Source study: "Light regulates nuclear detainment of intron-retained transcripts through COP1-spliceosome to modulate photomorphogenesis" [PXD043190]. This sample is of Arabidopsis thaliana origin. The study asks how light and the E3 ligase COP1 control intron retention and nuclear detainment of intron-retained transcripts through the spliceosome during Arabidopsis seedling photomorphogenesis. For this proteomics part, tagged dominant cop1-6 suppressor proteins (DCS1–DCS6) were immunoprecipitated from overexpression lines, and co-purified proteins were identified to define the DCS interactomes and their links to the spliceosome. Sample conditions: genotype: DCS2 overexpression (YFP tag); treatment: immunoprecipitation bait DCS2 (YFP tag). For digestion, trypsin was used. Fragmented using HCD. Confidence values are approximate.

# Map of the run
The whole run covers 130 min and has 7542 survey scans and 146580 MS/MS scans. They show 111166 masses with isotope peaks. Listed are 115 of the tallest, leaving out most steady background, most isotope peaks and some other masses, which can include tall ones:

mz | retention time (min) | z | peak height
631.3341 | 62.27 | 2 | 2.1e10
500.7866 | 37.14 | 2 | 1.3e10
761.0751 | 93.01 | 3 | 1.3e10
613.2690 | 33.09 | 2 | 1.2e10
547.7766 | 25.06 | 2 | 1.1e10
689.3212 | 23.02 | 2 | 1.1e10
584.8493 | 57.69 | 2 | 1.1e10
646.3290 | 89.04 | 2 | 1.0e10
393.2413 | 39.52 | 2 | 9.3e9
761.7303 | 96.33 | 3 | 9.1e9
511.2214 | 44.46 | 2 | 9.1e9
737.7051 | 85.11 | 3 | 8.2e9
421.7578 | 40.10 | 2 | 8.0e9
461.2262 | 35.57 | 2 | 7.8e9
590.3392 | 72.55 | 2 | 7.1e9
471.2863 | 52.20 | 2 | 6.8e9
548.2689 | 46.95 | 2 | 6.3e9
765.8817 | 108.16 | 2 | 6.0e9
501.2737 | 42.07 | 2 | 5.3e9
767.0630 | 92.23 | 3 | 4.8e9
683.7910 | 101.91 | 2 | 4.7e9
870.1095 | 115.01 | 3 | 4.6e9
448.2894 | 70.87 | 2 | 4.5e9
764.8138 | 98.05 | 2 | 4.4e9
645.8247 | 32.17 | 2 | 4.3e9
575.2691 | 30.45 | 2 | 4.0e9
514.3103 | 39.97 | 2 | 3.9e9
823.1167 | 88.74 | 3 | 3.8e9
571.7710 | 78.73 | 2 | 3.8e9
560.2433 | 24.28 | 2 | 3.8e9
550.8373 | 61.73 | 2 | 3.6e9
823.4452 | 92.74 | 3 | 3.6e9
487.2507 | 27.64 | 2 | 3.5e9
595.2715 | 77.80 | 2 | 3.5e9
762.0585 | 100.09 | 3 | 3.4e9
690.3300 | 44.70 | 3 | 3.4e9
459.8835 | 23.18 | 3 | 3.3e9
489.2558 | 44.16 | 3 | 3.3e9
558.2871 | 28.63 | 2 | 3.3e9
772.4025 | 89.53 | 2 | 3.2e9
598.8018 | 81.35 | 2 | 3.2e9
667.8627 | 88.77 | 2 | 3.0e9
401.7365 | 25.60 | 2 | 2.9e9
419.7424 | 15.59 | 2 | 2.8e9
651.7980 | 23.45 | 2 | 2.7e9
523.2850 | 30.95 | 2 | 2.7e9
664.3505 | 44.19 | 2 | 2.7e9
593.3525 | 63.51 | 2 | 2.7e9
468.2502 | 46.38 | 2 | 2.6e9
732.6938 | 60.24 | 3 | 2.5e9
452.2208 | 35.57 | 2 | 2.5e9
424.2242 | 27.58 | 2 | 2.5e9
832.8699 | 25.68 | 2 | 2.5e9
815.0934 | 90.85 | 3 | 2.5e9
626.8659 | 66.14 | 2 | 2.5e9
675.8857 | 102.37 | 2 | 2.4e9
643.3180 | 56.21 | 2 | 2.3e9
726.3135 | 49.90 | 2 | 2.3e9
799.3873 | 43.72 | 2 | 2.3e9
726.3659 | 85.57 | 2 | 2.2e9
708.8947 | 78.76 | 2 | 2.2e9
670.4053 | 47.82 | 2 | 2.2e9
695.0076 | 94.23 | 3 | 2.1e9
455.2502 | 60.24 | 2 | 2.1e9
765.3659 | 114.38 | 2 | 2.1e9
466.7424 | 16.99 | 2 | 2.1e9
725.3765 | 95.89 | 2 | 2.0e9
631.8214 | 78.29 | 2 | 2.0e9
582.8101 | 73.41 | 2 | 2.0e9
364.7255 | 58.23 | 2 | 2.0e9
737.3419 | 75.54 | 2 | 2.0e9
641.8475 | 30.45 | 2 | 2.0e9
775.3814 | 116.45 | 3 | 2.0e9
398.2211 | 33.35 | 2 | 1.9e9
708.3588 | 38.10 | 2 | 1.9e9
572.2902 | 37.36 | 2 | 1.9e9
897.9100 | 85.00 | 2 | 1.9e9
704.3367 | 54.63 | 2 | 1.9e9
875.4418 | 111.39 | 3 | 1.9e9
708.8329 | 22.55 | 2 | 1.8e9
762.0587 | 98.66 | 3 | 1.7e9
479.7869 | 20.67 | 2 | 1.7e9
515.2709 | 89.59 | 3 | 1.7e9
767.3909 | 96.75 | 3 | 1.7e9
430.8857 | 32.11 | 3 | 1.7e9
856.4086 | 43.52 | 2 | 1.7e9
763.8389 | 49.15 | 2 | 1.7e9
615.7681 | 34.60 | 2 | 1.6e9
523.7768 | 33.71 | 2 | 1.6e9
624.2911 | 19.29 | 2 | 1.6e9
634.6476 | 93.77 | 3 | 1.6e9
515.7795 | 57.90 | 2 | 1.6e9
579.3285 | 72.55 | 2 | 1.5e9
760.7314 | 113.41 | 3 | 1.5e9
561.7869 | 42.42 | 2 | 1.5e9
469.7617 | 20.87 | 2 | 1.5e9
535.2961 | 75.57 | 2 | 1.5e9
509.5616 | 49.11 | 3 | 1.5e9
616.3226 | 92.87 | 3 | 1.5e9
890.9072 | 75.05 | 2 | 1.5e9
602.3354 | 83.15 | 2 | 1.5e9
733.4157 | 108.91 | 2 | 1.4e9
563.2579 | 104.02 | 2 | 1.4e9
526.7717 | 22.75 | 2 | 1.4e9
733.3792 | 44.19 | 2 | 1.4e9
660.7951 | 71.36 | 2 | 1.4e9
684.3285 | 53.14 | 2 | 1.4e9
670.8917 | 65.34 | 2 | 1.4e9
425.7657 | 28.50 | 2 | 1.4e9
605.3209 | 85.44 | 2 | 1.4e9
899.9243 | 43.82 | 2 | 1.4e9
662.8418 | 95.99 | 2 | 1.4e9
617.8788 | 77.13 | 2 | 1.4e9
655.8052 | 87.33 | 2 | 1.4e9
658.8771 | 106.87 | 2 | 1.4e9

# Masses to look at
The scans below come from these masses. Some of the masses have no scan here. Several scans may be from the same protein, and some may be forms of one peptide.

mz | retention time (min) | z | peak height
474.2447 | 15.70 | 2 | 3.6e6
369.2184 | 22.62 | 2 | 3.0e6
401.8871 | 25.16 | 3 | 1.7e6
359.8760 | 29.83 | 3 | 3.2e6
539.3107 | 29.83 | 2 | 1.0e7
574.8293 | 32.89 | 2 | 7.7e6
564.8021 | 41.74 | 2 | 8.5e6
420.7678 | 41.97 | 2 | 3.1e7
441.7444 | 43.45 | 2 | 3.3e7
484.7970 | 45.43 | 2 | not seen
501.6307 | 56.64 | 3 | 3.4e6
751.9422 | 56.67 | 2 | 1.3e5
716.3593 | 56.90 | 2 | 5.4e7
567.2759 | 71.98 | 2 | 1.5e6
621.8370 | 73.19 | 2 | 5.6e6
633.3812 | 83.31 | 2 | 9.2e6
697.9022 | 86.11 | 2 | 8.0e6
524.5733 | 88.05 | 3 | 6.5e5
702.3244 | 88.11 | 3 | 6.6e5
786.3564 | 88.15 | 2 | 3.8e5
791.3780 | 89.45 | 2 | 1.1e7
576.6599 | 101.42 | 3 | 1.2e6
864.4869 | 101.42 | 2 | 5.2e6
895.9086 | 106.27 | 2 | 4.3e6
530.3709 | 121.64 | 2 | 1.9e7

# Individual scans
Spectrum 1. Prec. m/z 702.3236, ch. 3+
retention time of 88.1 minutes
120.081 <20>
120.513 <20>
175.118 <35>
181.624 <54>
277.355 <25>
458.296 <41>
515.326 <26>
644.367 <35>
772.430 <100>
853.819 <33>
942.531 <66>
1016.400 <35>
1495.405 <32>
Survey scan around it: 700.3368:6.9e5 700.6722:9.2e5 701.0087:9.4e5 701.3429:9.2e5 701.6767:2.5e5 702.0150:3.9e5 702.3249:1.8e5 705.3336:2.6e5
Shortlist:
* DDVHESFDAM[+15.9949]GLQENLLR (0.90)
From: Eukaryotic initiation factor 4A-1 (EIF4A1, P41376)
Fragment matches:
  772.430 y6
  942.531 y8
  1016.400 b9
  175.118 y1
  644.367 y5
  515.326 y4
  120.081 immonium F

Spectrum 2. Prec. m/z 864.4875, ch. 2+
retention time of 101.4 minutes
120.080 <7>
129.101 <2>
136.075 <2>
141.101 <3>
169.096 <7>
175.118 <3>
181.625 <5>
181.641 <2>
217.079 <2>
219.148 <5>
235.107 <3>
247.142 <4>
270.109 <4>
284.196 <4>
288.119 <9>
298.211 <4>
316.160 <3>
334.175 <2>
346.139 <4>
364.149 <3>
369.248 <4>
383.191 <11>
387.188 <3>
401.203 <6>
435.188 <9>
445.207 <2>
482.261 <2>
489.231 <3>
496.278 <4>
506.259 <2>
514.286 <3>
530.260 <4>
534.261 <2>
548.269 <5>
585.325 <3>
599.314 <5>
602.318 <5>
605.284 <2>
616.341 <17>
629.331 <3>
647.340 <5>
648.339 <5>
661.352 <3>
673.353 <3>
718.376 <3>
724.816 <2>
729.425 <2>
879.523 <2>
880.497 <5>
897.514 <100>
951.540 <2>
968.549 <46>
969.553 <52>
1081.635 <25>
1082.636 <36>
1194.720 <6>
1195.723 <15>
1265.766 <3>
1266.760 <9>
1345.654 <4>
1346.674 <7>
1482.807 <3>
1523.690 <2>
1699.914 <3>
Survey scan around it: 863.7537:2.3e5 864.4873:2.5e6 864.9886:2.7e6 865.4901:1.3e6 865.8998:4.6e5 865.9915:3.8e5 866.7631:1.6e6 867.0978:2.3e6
Shortlist:
* VFSEALLAPAIPSVSAR (0.99)
From: Dicarboxylate transporter 1, chloroplastic (DIT1, Q9LXV3)
Fragment matches:
  897.514 y9
  969.553 y10 13C
  968.549 y10
  1081.635 y11
  616.341 y6
  288.119 internal SEA
  435.188 internal FSEA
  169.096 internal AP
  120.080 immonium F
  401.203 internal SEAL
  1194.720 y12
  647.340 b6
  599.314 y6-NH3
  880.497 y9-NH3
  219.148 a2
  270.109 internal SEA-H2O
  346.139 internal FSE-H2O
  369.248 internal ALLA
  298.211 internal ALL
  247.142 b2
  629.331 b6-H2O
  175.118 y1
  141.101 internal AP-CO
  235.107 internal FS
  1482.807 b15
  364.149 internal FSE
  1265.766 y13
  534.261 b5
  334.175 b3
  445.207 b4-H2O
  506.259 a5
  729.425 y7

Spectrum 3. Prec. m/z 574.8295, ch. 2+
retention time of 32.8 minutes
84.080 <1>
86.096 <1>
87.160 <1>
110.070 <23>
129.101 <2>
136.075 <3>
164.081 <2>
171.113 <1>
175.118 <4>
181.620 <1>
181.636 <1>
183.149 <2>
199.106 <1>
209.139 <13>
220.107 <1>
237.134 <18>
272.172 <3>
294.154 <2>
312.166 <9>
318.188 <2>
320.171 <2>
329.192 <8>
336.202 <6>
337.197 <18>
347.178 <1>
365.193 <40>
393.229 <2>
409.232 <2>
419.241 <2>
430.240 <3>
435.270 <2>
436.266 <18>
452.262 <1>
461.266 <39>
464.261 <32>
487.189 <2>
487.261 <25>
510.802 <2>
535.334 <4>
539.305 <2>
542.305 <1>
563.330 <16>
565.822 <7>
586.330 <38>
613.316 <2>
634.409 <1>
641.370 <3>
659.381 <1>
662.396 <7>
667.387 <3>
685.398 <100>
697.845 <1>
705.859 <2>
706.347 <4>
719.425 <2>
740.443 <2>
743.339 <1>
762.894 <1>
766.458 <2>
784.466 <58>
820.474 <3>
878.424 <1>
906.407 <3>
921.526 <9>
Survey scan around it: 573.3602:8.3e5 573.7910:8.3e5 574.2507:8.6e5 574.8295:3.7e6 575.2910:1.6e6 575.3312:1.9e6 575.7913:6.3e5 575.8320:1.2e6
Shortlist:
* AGVHVVVGTPGR (0.99)
From: Eukaryotic initiation factor 4A-1 (EIF4A1, P41376) (or a close relative)
Fragment matches:
  685.398 y7
  784.466 y8
  365.193 b4
  461.266 y9++
  586.330 y6
  464.261 b5
  487.261 y5
  110.070 immonium H
  237.134 internal VH
  337.197 a4
  436.266 a5
  563.330 b6
  209.139 internal VH-CO
  921.526 y9
  312.166 y3-NH3
  329.192 y3
  565.822 precursor-H2O++
  662.396 b7
  336.202 internal VHV
  535.334 a6
  175.118 y1
  667.387 y7-H2O
  820.474 b9
  430.240 y4
  510.802 y10++
  719.425 b8
  539.305 y11++
  435.270 internal VHVV
  766.458 y8-H2O
  294.154 internal GVH
  199.106 internal TP
  452.262 y9-H2O++
  347.178 b4-H2O
  171.113 internal TP-CO

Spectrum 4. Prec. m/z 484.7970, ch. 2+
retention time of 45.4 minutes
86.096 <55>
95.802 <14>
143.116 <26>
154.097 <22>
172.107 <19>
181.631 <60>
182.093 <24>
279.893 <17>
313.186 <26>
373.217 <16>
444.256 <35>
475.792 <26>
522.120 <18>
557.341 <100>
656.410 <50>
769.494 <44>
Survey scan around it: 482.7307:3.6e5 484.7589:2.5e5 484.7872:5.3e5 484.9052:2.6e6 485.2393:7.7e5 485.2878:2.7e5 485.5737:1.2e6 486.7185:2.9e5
Shortlist:
* QALVLAPTR (0.99)
From: Eukaryotic initiation factor 4A-1 (EIF4A1, P41376) (or a close relative)
Fragment matches:
  557.341 y5
  86.096 immonium L/I
  656.410 y6
  769.494 y7
  444.256 y4
  313.186 b3
  475.792 precursor-H2O++
  182.093 b2-H2O
  172.107 a2
  373.217 y3

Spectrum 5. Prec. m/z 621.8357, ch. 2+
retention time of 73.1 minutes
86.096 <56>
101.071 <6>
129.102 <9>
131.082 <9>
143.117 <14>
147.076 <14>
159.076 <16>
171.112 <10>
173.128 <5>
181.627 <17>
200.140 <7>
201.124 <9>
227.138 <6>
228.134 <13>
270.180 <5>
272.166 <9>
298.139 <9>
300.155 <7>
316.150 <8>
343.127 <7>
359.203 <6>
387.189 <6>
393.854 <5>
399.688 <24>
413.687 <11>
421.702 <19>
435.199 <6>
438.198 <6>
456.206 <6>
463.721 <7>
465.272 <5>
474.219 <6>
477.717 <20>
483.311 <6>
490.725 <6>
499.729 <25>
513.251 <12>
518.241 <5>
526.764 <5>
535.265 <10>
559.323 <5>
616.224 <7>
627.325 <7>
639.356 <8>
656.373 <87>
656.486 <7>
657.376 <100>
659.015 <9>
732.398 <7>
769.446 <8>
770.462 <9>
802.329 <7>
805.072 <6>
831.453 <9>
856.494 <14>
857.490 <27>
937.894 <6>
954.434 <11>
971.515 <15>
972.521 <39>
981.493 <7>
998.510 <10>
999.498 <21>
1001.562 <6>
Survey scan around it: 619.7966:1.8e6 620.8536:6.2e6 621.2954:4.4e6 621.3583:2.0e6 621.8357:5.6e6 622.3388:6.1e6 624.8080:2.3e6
Shortlist:
* SAIDSLPSLSPR (0.99)
From: very-long-chain 3-oxoacyl-CoA synthase (AT9943_LOCUS10290, A0A7G2EIM1)
Fragment matches:
  656.373 y6
  86.096 immonium L/I
  159.076 b2
  971.515 b10
  856.494 y8
  298.139 internal IDS-H2O
  272.166 b3
  131.082 a2
  316.150 internal IDS
  769.446 y7
  639.356 y6-NH3
  300.155 internal AID
  359.203 y3
  456.206 b5-H2O
  387.189 b4
  474.219 b5
  559.323 y5

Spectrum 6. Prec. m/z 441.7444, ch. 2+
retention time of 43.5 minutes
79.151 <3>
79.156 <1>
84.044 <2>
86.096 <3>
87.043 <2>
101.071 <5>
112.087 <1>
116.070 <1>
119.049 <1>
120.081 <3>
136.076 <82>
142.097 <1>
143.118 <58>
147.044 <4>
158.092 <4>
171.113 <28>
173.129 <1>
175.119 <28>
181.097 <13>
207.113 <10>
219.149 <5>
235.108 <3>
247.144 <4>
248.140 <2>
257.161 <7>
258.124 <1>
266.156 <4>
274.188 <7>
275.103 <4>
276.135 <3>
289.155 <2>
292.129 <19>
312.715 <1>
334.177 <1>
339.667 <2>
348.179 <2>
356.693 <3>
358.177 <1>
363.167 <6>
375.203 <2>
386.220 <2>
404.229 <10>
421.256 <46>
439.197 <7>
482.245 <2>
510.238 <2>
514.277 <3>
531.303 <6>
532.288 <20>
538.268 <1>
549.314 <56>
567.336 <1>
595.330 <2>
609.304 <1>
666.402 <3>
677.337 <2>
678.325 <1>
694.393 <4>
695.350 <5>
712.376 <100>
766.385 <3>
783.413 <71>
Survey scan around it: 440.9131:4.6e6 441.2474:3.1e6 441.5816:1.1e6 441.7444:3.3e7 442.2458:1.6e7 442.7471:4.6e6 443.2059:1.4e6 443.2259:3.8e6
Shortlist:
* VAYQFVR (0.99)
From: Dicarboxylate transporter 1, chloroplastic (DIT1, Q9LXV3)
Fragment matches:
  712.376 y5
  136.076 immonium Y
  783.413 y6
  143.118 a2
  549.314 y4
  421.256 y3
  171.113 b2
  175.119 y1
  532.288 y4-NH3
  292.129 internal YQ
  207.113 internal AY-CO
  404.229 y3-NH3
  274.188 y2
  439.197 internal YQF
  257.161 y2-NH3
  363.167 internal AYQ
  531.303 y4-H2O
  101.071 immonium Q
  695.350 y5-NH3
  219.149 internal FV-CO
  158.092 y1-NH3
  247.144 internal FV
  235.108 internal AY
  766.385 y6-NH3
  356.693 y5++
  276.135 internal QF
  120.081 immonium F
  510.238 internal AYQF
  84.044 immonium Q-NH3
  348.179 y5-NH3++
  248.140 internal QF-CO
  375.203 internal QFV
  334.177 b3
  538.268 internal YQFV
  609.304 b5
  112.087 immonium R-NH3

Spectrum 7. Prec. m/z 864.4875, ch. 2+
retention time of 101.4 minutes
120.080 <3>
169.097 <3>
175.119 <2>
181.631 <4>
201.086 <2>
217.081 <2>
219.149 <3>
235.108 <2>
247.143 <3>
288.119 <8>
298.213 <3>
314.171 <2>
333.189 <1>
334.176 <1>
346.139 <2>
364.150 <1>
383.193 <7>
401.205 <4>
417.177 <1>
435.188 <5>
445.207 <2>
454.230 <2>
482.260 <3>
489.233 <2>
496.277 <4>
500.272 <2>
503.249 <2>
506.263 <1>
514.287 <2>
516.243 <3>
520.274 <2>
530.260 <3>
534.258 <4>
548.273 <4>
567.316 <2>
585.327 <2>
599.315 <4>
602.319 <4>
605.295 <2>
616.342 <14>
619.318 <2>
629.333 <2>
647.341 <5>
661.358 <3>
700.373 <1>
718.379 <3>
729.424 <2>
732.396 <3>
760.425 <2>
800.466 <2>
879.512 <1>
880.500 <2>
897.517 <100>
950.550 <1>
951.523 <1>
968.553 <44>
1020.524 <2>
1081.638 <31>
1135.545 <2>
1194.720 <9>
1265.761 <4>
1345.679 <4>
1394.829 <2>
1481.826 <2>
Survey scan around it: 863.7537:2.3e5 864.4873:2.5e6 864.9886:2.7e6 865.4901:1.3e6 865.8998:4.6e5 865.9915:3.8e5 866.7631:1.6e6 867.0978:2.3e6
Same precursor as scan 2 and at about the same time. The peaks in common include scan 2's y1, y6, y7, y9, y10, y11, y12 and y13.
Shortlist:
* VFSEALLAPAIPSVSAR (0.99)
From: Dicarboxylate transporter 1, chloroplastic (DIT1, Q9LXV3)
Fragment matches:
  897.517 y9
  968.553 y10
  1081.638 y11
  616.342 y6
  1194.720 y12
  288.119 internal SEA
  435.188 internal FSEA
  647.341 b6
  1265.761 y13
  599.315 y6-NH3
  401.205 internal SEAL
  534.258 b5
  120.080 immonium F
  169.097 internal AP
  219.149 a2
  298.213 internal ALL
  247.143 b2
  516.243 b5-H2O
  760.425 b7
  346.139 internal FSE-H2O
  175.119 y1
  729.424 y7
  1481.826 y15
  201.086 internal EA
  314.171 internal EAL
  629.333 b6-H2O
  445.207 b4-H2O
  800.466 y8
  217.081 internal SE
  235.108 internal FS
  364.150 internal FSE
  506.263 a5
  333.189 y3
  950.550 y10-H2O
  334.176 b3
  879.512 y9-H2O
  951.523 y10-NH3

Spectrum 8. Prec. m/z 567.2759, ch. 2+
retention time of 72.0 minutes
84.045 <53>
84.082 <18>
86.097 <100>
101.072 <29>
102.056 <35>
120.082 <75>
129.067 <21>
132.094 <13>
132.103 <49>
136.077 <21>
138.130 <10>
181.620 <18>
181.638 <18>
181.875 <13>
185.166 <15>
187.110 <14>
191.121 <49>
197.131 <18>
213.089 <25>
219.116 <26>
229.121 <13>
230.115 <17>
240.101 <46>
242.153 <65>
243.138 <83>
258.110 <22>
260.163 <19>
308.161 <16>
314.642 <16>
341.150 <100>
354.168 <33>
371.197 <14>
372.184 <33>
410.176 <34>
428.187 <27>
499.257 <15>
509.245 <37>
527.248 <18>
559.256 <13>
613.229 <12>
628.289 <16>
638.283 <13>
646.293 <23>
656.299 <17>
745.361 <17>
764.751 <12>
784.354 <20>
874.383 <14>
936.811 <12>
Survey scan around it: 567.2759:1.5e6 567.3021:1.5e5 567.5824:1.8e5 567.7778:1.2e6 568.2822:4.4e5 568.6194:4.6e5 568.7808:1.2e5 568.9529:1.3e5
Shortlist:
* FAPDQSVEQL (0.99)
From: Protease Do-like 1, chloroplastic (DEGP1, O22609)
Fragment matches:
  341.150 internal PDQ
  86.097 immonium L/I
  243.138 y2-NH3
  120.082 immonium F
  242.153 y2-H2O
  84.045 immonium E-H2O
  191.121 a2
  132.103 y1
  102.056 immonium E
  372.184 y3-NH3
  101.072 immonium Q
  219.116 b2
  646.293 b6
  260.163 y2
  527.248 internal PDQSV
  745.361 b7
  656.299 internal PDQSVE
  628.289 b6-H2O
  371.197 y3-H2O
  559.256 b5

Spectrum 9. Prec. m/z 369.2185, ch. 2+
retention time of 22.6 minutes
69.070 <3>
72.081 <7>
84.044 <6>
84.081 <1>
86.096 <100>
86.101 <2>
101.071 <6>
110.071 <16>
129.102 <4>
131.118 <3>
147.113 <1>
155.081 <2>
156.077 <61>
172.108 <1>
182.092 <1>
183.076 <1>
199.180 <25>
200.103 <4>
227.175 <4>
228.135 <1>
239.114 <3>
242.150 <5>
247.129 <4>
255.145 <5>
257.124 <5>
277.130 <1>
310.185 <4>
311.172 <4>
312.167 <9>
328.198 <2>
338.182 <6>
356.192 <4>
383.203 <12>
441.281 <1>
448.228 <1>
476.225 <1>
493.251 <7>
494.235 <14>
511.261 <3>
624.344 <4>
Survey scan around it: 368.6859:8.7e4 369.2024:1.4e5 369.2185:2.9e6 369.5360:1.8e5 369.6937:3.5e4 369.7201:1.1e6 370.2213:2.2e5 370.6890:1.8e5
Shortlist:
* ILQAGVH (0.99)
From: Eukaryotic initiation factor 4A-1 (EIF4A1, P41376) (or a close relative)
Fragment matches:
  86.096 immonium L/I
  156.077 y1
  199.180 a2
  110.071 immonium H
  494.235 y5-NH3
  383.203 y4
  312.167 y3
  72.081 immonium V
  101.071 immonium Q
  84.044 immonium Q-NH3
  255.145 y2
  242.150 internal LQ
  257.124 internal QAG
  200.103 internal QA
  227.175 b2
  356.192 internal QAGV
  624.344 y6
  511.261 y5
  172.108 internal QA-CO
  228.135 internal AGV

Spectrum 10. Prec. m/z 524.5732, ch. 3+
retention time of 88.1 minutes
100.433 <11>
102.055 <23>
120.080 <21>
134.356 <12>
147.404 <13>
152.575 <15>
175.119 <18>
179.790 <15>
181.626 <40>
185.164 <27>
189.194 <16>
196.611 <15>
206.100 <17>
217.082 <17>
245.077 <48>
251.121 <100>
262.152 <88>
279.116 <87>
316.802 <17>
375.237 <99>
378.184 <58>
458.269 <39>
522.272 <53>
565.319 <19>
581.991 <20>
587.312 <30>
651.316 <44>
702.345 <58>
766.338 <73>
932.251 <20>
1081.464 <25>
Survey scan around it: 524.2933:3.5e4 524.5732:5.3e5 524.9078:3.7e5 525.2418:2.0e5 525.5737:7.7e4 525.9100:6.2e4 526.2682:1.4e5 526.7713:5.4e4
Shortlist:
* MFVLDEADEM[+15.9949]LSR (0.99)
From: Eukaryotic initiation factor 4A-1 (EIF4A1, P41376) (or a close relative)
Fragment matches:
  251.121 a2
  375.237 y3
  262.152 y2
  279.116 b2
  766.338 y6
  702.345 y6-CH4SO
  378.184 b3
  522.272 y4
  245.077 internal DE
  651.316 y5
  587.312 y5-CH4SO
  1081.464 y9
  102.055 immonium E
  120.080 immonium F
  175.119 y1
  217.082 internal DE-CO

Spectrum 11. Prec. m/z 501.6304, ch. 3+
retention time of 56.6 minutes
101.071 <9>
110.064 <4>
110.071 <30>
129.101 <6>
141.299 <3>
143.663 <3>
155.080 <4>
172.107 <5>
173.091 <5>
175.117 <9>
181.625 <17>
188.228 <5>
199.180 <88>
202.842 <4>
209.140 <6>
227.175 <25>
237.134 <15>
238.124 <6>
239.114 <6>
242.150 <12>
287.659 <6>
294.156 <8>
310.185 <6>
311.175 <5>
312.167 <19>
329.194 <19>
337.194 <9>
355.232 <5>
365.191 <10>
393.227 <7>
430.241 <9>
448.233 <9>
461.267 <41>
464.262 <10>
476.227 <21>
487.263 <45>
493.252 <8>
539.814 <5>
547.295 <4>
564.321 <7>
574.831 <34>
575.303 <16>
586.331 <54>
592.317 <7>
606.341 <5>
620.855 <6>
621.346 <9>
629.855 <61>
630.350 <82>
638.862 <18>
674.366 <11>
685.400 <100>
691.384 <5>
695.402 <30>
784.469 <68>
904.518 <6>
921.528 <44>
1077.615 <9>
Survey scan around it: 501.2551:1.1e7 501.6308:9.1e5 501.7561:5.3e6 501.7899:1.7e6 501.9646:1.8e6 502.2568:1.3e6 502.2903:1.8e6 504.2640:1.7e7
Compared with scan 3, this peptide measures about 354.22 Da heavier. The peaks in common include scan 3's y3, y4, y5, y6, y7, y8, y9 and y9++.
Shortlist:
* ILQAGVHVVVGTPGR (0.99)
From: Eukaryotic initiation factor 4A-1 (EIF4A1, P41376) (or a close relative)
Fragment matches:
  685.400 y7
  199.180 a2
  630.350 y13-NH3++
  784.469 y8
  629.855 y13-H2O++
  586.331 y6
  487.263 y5
  921.528 y9
  461.267 y9++
  574.831 y12++
  110.071 immonium H
  695.402 y14++
  227.175 b2
  312.167 y3-NH3
  329.194 y3
  638.862 y13++
  237.134 internal VH
  242.150 internal LQ
  365.191 internal AGVH
  175.117 y1
  1077.615 y11
  101.071 immonium Q
  430.241 y4
  294.156 internal GVH
  393.227 internal GVHV
  209.140 internal VH-CO
  355.232 b3
  155.080 internal PG

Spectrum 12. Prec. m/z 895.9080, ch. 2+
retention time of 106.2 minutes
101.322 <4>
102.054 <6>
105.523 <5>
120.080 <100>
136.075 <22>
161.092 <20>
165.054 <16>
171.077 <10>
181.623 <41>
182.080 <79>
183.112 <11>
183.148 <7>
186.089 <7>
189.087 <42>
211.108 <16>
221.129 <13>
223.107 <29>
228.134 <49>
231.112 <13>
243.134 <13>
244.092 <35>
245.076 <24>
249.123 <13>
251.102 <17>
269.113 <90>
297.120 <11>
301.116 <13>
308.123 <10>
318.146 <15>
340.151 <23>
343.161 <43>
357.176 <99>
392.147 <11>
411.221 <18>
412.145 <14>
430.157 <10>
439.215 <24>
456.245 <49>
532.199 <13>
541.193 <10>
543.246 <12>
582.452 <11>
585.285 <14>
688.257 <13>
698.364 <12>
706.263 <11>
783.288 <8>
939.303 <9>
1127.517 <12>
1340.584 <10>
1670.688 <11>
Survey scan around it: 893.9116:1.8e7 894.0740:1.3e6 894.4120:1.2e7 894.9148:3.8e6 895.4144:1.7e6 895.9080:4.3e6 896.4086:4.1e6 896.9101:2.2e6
Shortlist:
* LNEVLEGQDEFFTSY (0.98)
From: Eukaryotic initiation factor 4A-1 (EIF4A1, P41376)
Fragment matches:
  120.080 immonium F
  357.176 b3
  269.113 y2
  182.080 y1
  228.134 b2
  456.245 b4
  343.161 internal NEV
  189.087 internal TS
  244.092 internal NE
  439.215 b4-NH3
  245.076 internal DE
  340.151 b3-NH3
  136.075 immonium Y
  161.092 internal TS-CO
  251.102 y2-H2O
  211.108 b2-NH3
  231.112 internal FT-H2O
  221.129 internal FT-CO
  249.123 internal FT
  301.116 internal GQD
  243.134 internal LE
  698.364 b6
  1127.517 b10
  392.147 internal DEF
  430.157 internal EGQD
  171.077 internal TS-H2O
  186.089 internal GQ
  102.054 immonium E

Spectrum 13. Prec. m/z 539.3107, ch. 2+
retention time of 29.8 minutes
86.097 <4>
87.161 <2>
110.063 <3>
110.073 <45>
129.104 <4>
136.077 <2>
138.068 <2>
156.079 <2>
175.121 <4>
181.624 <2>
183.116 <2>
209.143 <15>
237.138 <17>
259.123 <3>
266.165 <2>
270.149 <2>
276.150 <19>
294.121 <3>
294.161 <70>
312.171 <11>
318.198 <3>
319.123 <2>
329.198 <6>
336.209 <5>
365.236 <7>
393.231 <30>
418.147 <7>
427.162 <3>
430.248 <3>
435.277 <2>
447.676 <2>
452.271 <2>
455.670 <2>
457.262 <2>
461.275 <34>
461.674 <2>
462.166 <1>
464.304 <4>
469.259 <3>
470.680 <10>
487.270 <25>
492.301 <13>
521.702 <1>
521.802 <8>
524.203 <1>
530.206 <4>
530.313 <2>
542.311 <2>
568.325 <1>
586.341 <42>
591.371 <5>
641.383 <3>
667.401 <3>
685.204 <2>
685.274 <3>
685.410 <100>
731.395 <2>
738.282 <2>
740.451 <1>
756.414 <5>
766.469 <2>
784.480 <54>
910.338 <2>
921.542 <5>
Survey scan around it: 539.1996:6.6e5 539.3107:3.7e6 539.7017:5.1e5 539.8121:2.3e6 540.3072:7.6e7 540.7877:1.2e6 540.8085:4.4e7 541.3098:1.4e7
Relative to scan 3, the neutral mass is about 71.04 Da lighter. Shared peaks include that scan's y3, y4, y5, y6, y7, y8, y9 and y9++. Shifted by that mass: that scan's b4 to 294.161 (b3 here), b5 to 393.231 (b4 here), b6 to 492.301 (b5 here), b7 to 591.371 (b6 here).
Shortlist:
* GVHVVVGTPGR (0.99)
From: Eukaryotic initiation factor 4A-1 (EIF4A1, P41376) (or a close relative)
Fragment matches:
  685.410 y7
  294.161 b3
  784.480 y8
  110.073 immonium H
  586.341 y6
  461.275 y9++
  393.231 b4
  487.270 y5
  276.150 b3-H2O
  237.138 internal VH
  209.143 internal VH-CO
  492.301 b5
  312.171 y3-NH3
  365.236 a4
  329.198 y3
  336.209 internal VHV
  921.542 y9
  591.371 b6
  129.104 a2
  175.121 y1
  464.304 a5
  430.248 y4
  667.401 y7-H2O
  469.259 y5-H2O
  766.469 y8-H2O
  435.277 internal VHVV
  266.165 a3
  452.271 y9-H2O++
  530.313 precursor-H2O++
  568.325 y6-H2O

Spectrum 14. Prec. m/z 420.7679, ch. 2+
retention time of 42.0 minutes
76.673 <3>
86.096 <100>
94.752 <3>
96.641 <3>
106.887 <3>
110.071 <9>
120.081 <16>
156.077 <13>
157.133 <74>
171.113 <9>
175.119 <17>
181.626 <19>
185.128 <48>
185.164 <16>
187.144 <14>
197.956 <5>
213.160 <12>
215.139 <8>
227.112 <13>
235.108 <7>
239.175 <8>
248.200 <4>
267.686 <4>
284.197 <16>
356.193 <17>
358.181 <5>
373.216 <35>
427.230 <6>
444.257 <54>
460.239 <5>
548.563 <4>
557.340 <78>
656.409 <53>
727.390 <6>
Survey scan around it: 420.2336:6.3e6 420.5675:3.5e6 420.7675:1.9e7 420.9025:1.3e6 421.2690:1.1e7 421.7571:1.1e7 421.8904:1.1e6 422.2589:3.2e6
Compared with scan 4, the neutral mass is about 128.06 Da lighter. Recurring here: that scan's y3, y4, y5 and y6. Shifted by that mass: scan 4's b3 to 185.128 (b2 here).
Shortlist:
* ALVLAPTR (0.99)
From: Eukaryotic initiation factor 4A-1 (EIF4A1, P41376) (or a close relative)
Fragment matches:
  86.096 immonium L/I
  557.340 y5
  157.133 a2
  444.257 y4
  656.409 y6
  185.128 b2
  373.216 y3
  356.193 y3-NH3
  175.119 y1
  284.197 b3
  185.164 internal LV-CO
  213.160 internal LV
  427.230 y4-NH3

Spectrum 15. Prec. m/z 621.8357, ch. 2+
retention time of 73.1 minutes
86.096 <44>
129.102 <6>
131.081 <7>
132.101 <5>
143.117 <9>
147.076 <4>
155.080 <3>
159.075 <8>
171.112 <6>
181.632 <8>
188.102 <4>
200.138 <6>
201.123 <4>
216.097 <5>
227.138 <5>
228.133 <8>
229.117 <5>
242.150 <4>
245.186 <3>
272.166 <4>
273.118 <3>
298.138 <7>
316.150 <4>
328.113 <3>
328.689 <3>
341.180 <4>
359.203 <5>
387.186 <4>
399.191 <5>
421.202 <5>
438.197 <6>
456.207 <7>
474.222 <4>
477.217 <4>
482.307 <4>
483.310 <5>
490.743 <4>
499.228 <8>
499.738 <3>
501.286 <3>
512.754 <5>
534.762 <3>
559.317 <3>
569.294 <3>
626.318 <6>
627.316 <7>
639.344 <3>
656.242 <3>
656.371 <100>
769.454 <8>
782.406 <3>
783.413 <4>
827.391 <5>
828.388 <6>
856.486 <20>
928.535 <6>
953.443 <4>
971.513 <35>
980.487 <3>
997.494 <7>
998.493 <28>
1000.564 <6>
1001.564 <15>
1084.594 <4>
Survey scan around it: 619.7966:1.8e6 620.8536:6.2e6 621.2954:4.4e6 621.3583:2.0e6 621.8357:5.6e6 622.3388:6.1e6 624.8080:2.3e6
Same precursor as scan 5 and at about the same time. Shared peaks include scan 5's b2, b4, b5, y3, y5, y6, y7 and y8.
Shortlist:
* SAIDSLPSLSPR (0.99)
From: very-long-chain 3-oxoacyl-CoA synthase (AT9943_LOCUS10290, A0A7G2EIM1)
Fragment matches:
  656.371 y6
  86.096 immonium L/I
  856.486 y8
  769.454 y7
  159.075 b2
  131.081 a2
  298.138 internal IDS-H2O
  456.207 b5-H2O
  229.117 internal ID
  359.203 y3
  316.150 internal IDS
  474.222 b5
  1084.594 y10
  387.186 b4
  201.123 internal SL
  328.689 y6++
  569.294 b6-H2O
  639.344 y6-NH3
  559.317 y5

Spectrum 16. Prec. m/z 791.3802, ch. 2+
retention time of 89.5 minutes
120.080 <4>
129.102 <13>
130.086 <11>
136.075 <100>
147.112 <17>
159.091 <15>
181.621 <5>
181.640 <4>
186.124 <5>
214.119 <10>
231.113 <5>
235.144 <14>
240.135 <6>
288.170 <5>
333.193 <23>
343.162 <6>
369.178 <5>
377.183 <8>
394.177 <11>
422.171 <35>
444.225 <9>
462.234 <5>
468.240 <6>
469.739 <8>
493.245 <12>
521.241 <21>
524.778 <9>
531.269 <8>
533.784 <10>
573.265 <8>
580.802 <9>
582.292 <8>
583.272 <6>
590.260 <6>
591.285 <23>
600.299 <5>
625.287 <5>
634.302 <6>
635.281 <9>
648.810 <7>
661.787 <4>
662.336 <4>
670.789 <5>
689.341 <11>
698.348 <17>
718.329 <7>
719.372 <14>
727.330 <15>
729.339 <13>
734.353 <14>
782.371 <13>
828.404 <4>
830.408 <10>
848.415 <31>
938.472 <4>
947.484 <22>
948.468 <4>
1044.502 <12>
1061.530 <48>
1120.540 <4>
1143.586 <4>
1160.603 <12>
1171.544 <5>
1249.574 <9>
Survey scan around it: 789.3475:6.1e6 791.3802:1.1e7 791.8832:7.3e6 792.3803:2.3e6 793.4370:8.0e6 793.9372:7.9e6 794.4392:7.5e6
Shortlist:
* [-17.0265]-QFYVNVEKEEWK (0.99)
From: Eukaryotic initiation factor 4A-1 (EIF4A1, P41376)
Fragment matches:
  136.075 immonium Y
  1061.530 y8
  422.171 b3
  848.415 y6
  333.193 y2
  591.285 y4
  947.484 y7
  521.241 b4
  147.112 y1
  159.091 immonium W
  719.372 y5
  734.353 b6
  782.371 precursor-H2O++
  129.102 y1-H2O
  493.245 a4
  1160.603 y9
  1044.502 y8-NH3
  130.086 y1-NH3
  394.177 a3
  214.119 internal VN
  830.408 y6-H2O
  635.281 b5
  444.225 y3-H2O
  1249.574 b10
  580.802 y9++
  531.269 y8++
  377.183 internal YVN
  573.265 y4-H2O
  718.329 b11++
  343.162 internal NVE
  186.124 internal VN-CO
  231.113 a2
  625.287 b10++
  462.234 y3
  662.336 y10++
  1143.586 y9-NH3
  1120.540 b9
  120.080 immonium F

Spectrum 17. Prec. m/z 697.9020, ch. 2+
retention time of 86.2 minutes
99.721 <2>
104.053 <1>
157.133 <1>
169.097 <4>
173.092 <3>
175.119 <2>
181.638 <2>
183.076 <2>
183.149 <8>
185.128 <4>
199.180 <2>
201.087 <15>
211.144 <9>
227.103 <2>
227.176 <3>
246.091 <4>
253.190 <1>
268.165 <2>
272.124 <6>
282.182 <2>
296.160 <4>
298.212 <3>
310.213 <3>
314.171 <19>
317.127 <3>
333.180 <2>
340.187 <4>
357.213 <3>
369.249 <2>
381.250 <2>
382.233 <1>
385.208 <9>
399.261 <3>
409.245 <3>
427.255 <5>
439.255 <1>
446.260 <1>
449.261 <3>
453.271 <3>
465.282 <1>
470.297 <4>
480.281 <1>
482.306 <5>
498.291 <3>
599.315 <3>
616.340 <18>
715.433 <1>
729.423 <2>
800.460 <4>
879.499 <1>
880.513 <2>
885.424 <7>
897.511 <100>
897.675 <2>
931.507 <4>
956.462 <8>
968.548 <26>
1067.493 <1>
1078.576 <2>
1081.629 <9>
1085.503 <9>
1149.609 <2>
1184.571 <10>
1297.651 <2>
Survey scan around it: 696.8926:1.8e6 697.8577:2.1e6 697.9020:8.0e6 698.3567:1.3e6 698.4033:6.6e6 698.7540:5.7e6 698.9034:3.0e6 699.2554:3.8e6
Compared with scan 2, this peptide measures about 333.17 Da lighter. Recurring here: that scan's y1, y6, y7, y9, y10 and y11. Moved by the same mass: scan 2's b5 to 201.087 (b2 here), b6 to 314.171 (b3 here).
Shortlist:
* EALLAPAIPSVSAR (0.99)
From: Dicarboxylate transporter 1, chloroplastic (DIT1, Q9LXV3)
Fragment matches:
  897.511 y9
  968.548 y10
  314.171 b3
  616.340 y6
  201.087 b2
  1081.629 y11
  211.144 internal IP
  183.149 internal IP-CO
  427.255 b4
  296.160 b3-H2O
  185.128 internal AL
  470.297 a5
  800.460 y8
  169.097 internal AP
  298.212 internal ALL
  173.092 a2
  498.291 b5
  599.315 y6-NH3
  409.245 b4-H2O
  449.261 y9++
  227.176 internal LL
  399.261 a4
  183.076 b2-H2O
  282.182 internal LAP
  175.119 y1
  729.423 y7
  369.249 internal ALLA
  199.180 internal LL-CO
  480.281 b5-H2O
  879.499 y9-H2O
  157.133 internal AL-CO

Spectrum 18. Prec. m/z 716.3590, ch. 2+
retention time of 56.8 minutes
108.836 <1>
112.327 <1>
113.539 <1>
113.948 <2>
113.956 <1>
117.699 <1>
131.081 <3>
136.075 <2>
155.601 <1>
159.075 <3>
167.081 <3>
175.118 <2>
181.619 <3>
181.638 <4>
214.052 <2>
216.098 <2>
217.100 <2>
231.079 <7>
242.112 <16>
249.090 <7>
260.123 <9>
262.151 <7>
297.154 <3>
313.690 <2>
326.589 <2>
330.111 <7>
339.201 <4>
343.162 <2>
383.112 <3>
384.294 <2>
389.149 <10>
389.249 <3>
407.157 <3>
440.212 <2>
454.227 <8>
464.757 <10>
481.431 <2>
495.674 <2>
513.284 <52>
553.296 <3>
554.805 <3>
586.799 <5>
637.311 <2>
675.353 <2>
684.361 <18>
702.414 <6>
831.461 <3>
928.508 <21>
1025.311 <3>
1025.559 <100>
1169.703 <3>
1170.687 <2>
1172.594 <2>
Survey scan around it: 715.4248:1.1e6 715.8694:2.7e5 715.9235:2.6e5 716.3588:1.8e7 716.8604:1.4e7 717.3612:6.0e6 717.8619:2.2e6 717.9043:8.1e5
Shortlist:
* SATM[+15.9949]PPEALEITR (0.99)
From: Eukaryotic initiation factor 4A-1 (EIF4A1, P41376) (or a close relative)
Fragment matches:
  1025.559 y9
  513.284 y9++
  928.508 y8
  684.361 precursor-CH4SO++
  242.112 b3-H2O
  389.149 b4-H2O
  464.757 y8++
  260.123 b3
  249.090 internal TM[+15.9949]
  231.079 internal TM[+15.9949]-H2O
  702.414 y6
  586.799 y10++
  389.249 y3
  159.075 b2
  407.157 b4
  831.461 y7
  554.805 y10-CH4SO++
  131.081 a2
  1172.594 y10
  175.118 y1
  440.212 b5-CH4SO
  343.162 b4-CH4SO

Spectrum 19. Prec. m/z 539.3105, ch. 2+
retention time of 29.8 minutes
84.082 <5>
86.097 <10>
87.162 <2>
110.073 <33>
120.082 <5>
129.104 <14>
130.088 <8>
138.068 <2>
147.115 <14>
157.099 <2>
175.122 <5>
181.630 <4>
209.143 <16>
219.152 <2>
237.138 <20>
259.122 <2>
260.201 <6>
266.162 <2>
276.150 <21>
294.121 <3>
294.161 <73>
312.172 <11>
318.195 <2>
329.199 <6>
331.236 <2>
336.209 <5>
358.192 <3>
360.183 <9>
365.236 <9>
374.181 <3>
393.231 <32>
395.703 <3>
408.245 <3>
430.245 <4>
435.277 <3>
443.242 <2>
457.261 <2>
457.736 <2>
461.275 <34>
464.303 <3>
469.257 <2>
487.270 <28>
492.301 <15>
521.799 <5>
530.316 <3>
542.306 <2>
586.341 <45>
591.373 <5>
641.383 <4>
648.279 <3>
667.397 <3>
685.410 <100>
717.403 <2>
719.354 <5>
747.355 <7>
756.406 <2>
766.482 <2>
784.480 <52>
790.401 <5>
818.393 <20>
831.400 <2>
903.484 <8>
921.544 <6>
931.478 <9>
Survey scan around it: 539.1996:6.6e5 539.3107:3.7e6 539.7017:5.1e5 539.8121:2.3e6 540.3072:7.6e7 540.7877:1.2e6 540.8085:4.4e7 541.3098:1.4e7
The same precursor as scan 13 and at about the same time. Shared peaks include that scan's y3, y4, y5, y6, y7, y8, y9 and y9++.
Shortlist:
* GVHVVVGTPGR (0.99)
From: Eukaryotic initiation factor 4A-1 (EIF4A1, P41376) (or a close relative)
Fragment matches:
  685.410 y7
  294.161 b3
  784.480 y8
  586.341 y6
  461.275 y9++
  110.073 immonium H
  393.231 b4
  487.270 y5
  276.150 b3-H2O
  237.138 internal VH
  209.143 internal VH-CO
  492.301 b5
  129.104 a2
  312.172 y3-NH3
  365.236 a4
  921.544 y9
  329.199 y3
  591.373 b6
  336.209 internal VHV
  175.122 y1
  430.245 y4
  667.397 y7-H2O
  464.303 a5
  435.277 internal VHVV
  530.316 precursor-H2O++
  469.257 y5-H2O
  157.099 b2

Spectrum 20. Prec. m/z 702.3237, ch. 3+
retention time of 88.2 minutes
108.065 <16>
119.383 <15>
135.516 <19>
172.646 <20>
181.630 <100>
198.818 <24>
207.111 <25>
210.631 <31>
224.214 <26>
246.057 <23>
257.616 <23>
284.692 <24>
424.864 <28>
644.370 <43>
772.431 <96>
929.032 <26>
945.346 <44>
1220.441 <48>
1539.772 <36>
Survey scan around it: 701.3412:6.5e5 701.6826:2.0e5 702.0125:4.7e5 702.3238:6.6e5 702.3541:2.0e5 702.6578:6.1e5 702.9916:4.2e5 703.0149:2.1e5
Shortlist:
* DDVHESFDAM[+15.9949]GLQENLLR (0.60)
From: Eukaryotic initiation factor 4A-1 (EIF4A1, P41376), if the peptide is right
Fragment matches:
  772.431 y6
  1220.441 b11
  945.346 b8
  644.370 y5

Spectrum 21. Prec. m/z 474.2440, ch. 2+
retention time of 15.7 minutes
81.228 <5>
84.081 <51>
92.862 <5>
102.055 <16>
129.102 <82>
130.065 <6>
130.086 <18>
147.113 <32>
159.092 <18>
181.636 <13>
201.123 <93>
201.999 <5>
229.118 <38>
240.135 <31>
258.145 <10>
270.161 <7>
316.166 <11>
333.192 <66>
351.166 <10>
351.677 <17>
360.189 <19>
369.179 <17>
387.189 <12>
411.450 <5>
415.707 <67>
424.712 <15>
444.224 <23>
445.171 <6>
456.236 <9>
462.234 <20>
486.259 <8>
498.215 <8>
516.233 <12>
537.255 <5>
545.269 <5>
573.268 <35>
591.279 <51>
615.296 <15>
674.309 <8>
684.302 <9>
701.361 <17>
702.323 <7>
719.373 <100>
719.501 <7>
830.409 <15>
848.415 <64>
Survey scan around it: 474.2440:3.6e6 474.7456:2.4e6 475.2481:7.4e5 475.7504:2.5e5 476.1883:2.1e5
Against scan 16, the neutral mass is about 634.27 Da lighter. The peaks in common include that scan's y1, y2, y3, y4, y5 and y6. Shifted by that mass: scan 16's b9 to 486.259 (b4 here), b10 to 615.296 (b5 here).
Shortlist:
* VEKEEWK (0.99)
From: Eukaryotic initiation factor 4A-1 (EIF4A1, P41376) (or a close relative)
Fragment matches:
  719.373 y5
  201.123 a2
  129.102 y1-H2O
  415.707 y6-H2O++
  333.192 y2
  848.415 y6
  84.081 immonium K-NH3
  591.279 y4
  229.118 b2
  573.268 y4-H2O
  147.113 y1
  240.135 internal EK-H2O
  444.224 y3-H2O
  462.234 y3
  360.189 y5++
  130.086 y1-NH3
  159.092 immonium W
  351.677 y5-NH3++
  701.361 y5-H2O
  369.179 internal EKE-H2O
  102.055 immonium E
  830.409 y6-H2O
  424.712 y6++
  615.296 b5
  387.189 internal EKE
  516.233 internal EKEE
  316.166 y2-NH3
  258.145 internal EK
  486.259 b4
  445.171 internal EEW

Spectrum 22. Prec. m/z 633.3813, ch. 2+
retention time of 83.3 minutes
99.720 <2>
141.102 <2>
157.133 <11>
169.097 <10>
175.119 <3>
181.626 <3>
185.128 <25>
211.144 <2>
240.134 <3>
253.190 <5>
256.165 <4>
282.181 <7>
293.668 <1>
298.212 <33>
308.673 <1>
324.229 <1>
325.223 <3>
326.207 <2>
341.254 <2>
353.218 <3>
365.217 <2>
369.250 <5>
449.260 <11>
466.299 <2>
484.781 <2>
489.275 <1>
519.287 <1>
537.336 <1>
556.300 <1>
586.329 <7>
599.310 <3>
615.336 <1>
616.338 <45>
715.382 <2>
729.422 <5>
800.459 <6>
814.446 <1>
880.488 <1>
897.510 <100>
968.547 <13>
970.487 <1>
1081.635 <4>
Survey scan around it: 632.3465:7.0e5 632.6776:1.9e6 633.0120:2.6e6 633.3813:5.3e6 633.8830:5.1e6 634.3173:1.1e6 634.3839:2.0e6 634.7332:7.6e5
Against scan 17, this peptide measures about 129.04 Da lighter. Shared peaks include scan 17's y1, y6, y7, y8, y9, y9++, y10 and y11. Shifted by that mass: scan 17's b3 to 185.128 (b2 here), b4 to 298.212 (b3 here), b5 to 369.250 (b4 here).
Shortlist:
* ALLAPAIPSVSAR (0.99)
From: Dicarboxylate transporter 1, chloroplastic (DIT1, Q9LXV3)
Fragment matches:
  897.510 y9
  616.338 y6
  298.212 b3
  185.128 b2
  968.547 y10
  157.133 a2
  449.260 y9++
  169.097 internal AP
  282.181 internal LAP
  800.459 y8
  729.422 y7
  369.250 b4
  1081.635 y11
  353.218 internal LAPA
  240.134 internal APA
  599.310 y6-NH3
  175.119 y1
  341.254 a4
  365.217 y7++
  141.102 internal AP-CO
  211.144 internal IP
  484.781 y10++
  466.299 b5
  880.488 y9-NH3
  537.336 b6
  308.673 y6++
  519.287 y5

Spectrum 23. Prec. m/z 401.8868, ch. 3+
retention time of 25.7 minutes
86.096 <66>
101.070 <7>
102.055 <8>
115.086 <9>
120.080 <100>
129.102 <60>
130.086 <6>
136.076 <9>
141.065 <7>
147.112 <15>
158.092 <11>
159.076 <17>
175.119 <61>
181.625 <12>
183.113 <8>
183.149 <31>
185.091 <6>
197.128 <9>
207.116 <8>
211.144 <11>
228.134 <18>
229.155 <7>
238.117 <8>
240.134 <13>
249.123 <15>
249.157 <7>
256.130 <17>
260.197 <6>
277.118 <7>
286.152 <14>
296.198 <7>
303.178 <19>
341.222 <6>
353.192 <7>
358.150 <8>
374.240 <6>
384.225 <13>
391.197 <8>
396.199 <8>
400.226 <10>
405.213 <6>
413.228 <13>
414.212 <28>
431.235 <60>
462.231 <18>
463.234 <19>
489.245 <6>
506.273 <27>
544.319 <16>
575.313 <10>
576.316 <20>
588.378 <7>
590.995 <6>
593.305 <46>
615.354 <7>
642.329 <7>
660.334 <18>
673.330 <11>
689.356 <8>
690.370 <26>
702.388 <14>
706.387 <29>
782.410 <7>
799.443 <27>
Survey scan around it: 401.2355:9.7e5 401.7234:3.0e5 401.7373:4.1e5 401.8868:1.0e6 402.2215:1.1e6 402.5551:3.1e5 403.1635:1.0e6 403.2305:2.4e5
Shortlist:
* FEKPSAIQQR (0.99)
From: Eukaryotic initiation factor 4A-1 (EIF4A1, P41376) (or a close relative)
Fragment matches:
  120.080 immonium F
  86.096 immonium L/I
  175.119 y1
  431.235 y3
  414.212 y3-NH3
  799.443 y7
  303.178 y2
  660.334 b6
  256.130 internal PSA
  159.076 internal SA
  544.319 y4
  249.123 a2
  702.388 y6
  286.152 y2-NH3
  413.228 y3-H2O
  384.225 internal KPSA
  158.092 y1-NH3
  400.226 y7++
  102.055 immonium E
  238.117 internal PSA-H2O
  642.329 b6-H2O
  615.354 y5
  141.065 internal SA-H2O
  782.410 y7-NH3
  101.070 immonium Q
  277.118 b2
  405.213 b3
  185.091 internal PS

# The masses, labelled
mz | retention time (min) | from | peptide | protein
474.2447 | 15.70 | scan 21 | VEKEEWK | EIF4A1 (or a close relative)
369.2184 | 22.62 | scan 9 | ILQAGVH | EIF4A1 (or a close relative)
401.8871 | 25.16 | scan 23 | FEKPSAIQQR | EIF4A1 (or a close relative)
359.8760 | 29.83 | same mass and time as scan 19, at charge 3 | GVHVVVGTPGR | EIF4A1 (or a close relative)
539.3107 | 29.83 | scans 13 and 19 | GVHVVVGTPGR | EIF4A1 (or a close relative)
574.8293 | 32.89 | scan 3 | AGVHVVVGTPGR | EIF4A1 (or a close relative)
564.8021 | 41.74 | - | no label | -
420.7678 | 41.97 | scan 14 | ALVLAPTR | EIF4A1 (or a close relative)
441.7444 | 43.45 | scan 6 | VAYQFVR | DIT1
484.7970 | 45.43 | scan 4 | QALVLAPTR | EIF4A1 (or a close relative)
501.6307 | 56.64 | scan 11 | ILQAGVHVVVGTPGR | EIF4A1 (or a close relative)
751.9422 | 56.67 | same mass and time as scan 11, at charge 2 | ILQAGVHVVVGTPGR | EIF4A1 (or a close relative)
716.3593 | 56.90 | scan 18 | SATM[+15.9949]PPEALEITR | EIF4A1 (or a close relative)
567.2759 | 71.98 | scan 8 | FAPDQSVEQL | DEGP1
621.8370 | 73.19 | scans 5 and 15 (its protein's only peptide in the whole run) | SAIDSLPSLSPR | very-long-chain 3-oxoacyl-CoA synthase (A0A7G2EIM1) (rests on one peptide)
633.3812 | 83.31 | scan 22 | ALLAPAIPSVSAR | DIT1
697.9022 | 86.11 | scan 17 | EALLAPAIPSVSAR | DIT1
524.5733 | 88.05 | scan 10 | MFVLDEADEM[+15.9949]LSR | EIF4A1 (or a close relative)
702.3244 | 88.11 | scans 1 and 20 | DDVHESFDAM[+15.9949]GLQENLLR | EIF4A1
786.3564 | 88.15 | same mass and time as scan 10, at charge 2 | MFVLDEADEM[+15.9949]LSR | EIF4A1 (or a close relative)
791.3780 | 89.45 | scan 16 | [-17.0265]-QFYVNVEKEEWK | EIF4A1
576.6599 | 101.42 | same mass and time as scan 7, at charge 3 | VFSEALLAPAIPSVSAR | DIT1
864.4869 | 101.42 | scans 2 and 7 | VFSEALLAPAIPSVSAR | DIT1
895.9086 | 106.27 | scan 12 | LNEVLEGQDEFFTSY | EIF4A1
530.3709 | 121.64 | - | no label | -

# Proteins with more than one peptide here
- Scans 1, 3, 4, 9, 10, 11, 12, 13, 14, 16, 18, 19, 21 and 23: 13 peptides of Eukaryotic initiation factor 4A-1 (EIF4A1, P41376). These scans cover residues 20-52, 59-68, 109-117, 153-167, 184-196, 219-231 and 254-265 of its 412 residues. 10 of the peptides could also come from a close relative. Scan 20 may belong here too.
- Scans 2, 6, 7, 17 and 22: 4 peptides of Dicarboxylate transporter 1, chloroplastic (DIT1, Q9LXV3). These scans cover residues 192-198 and 212-228 of its 557 residues.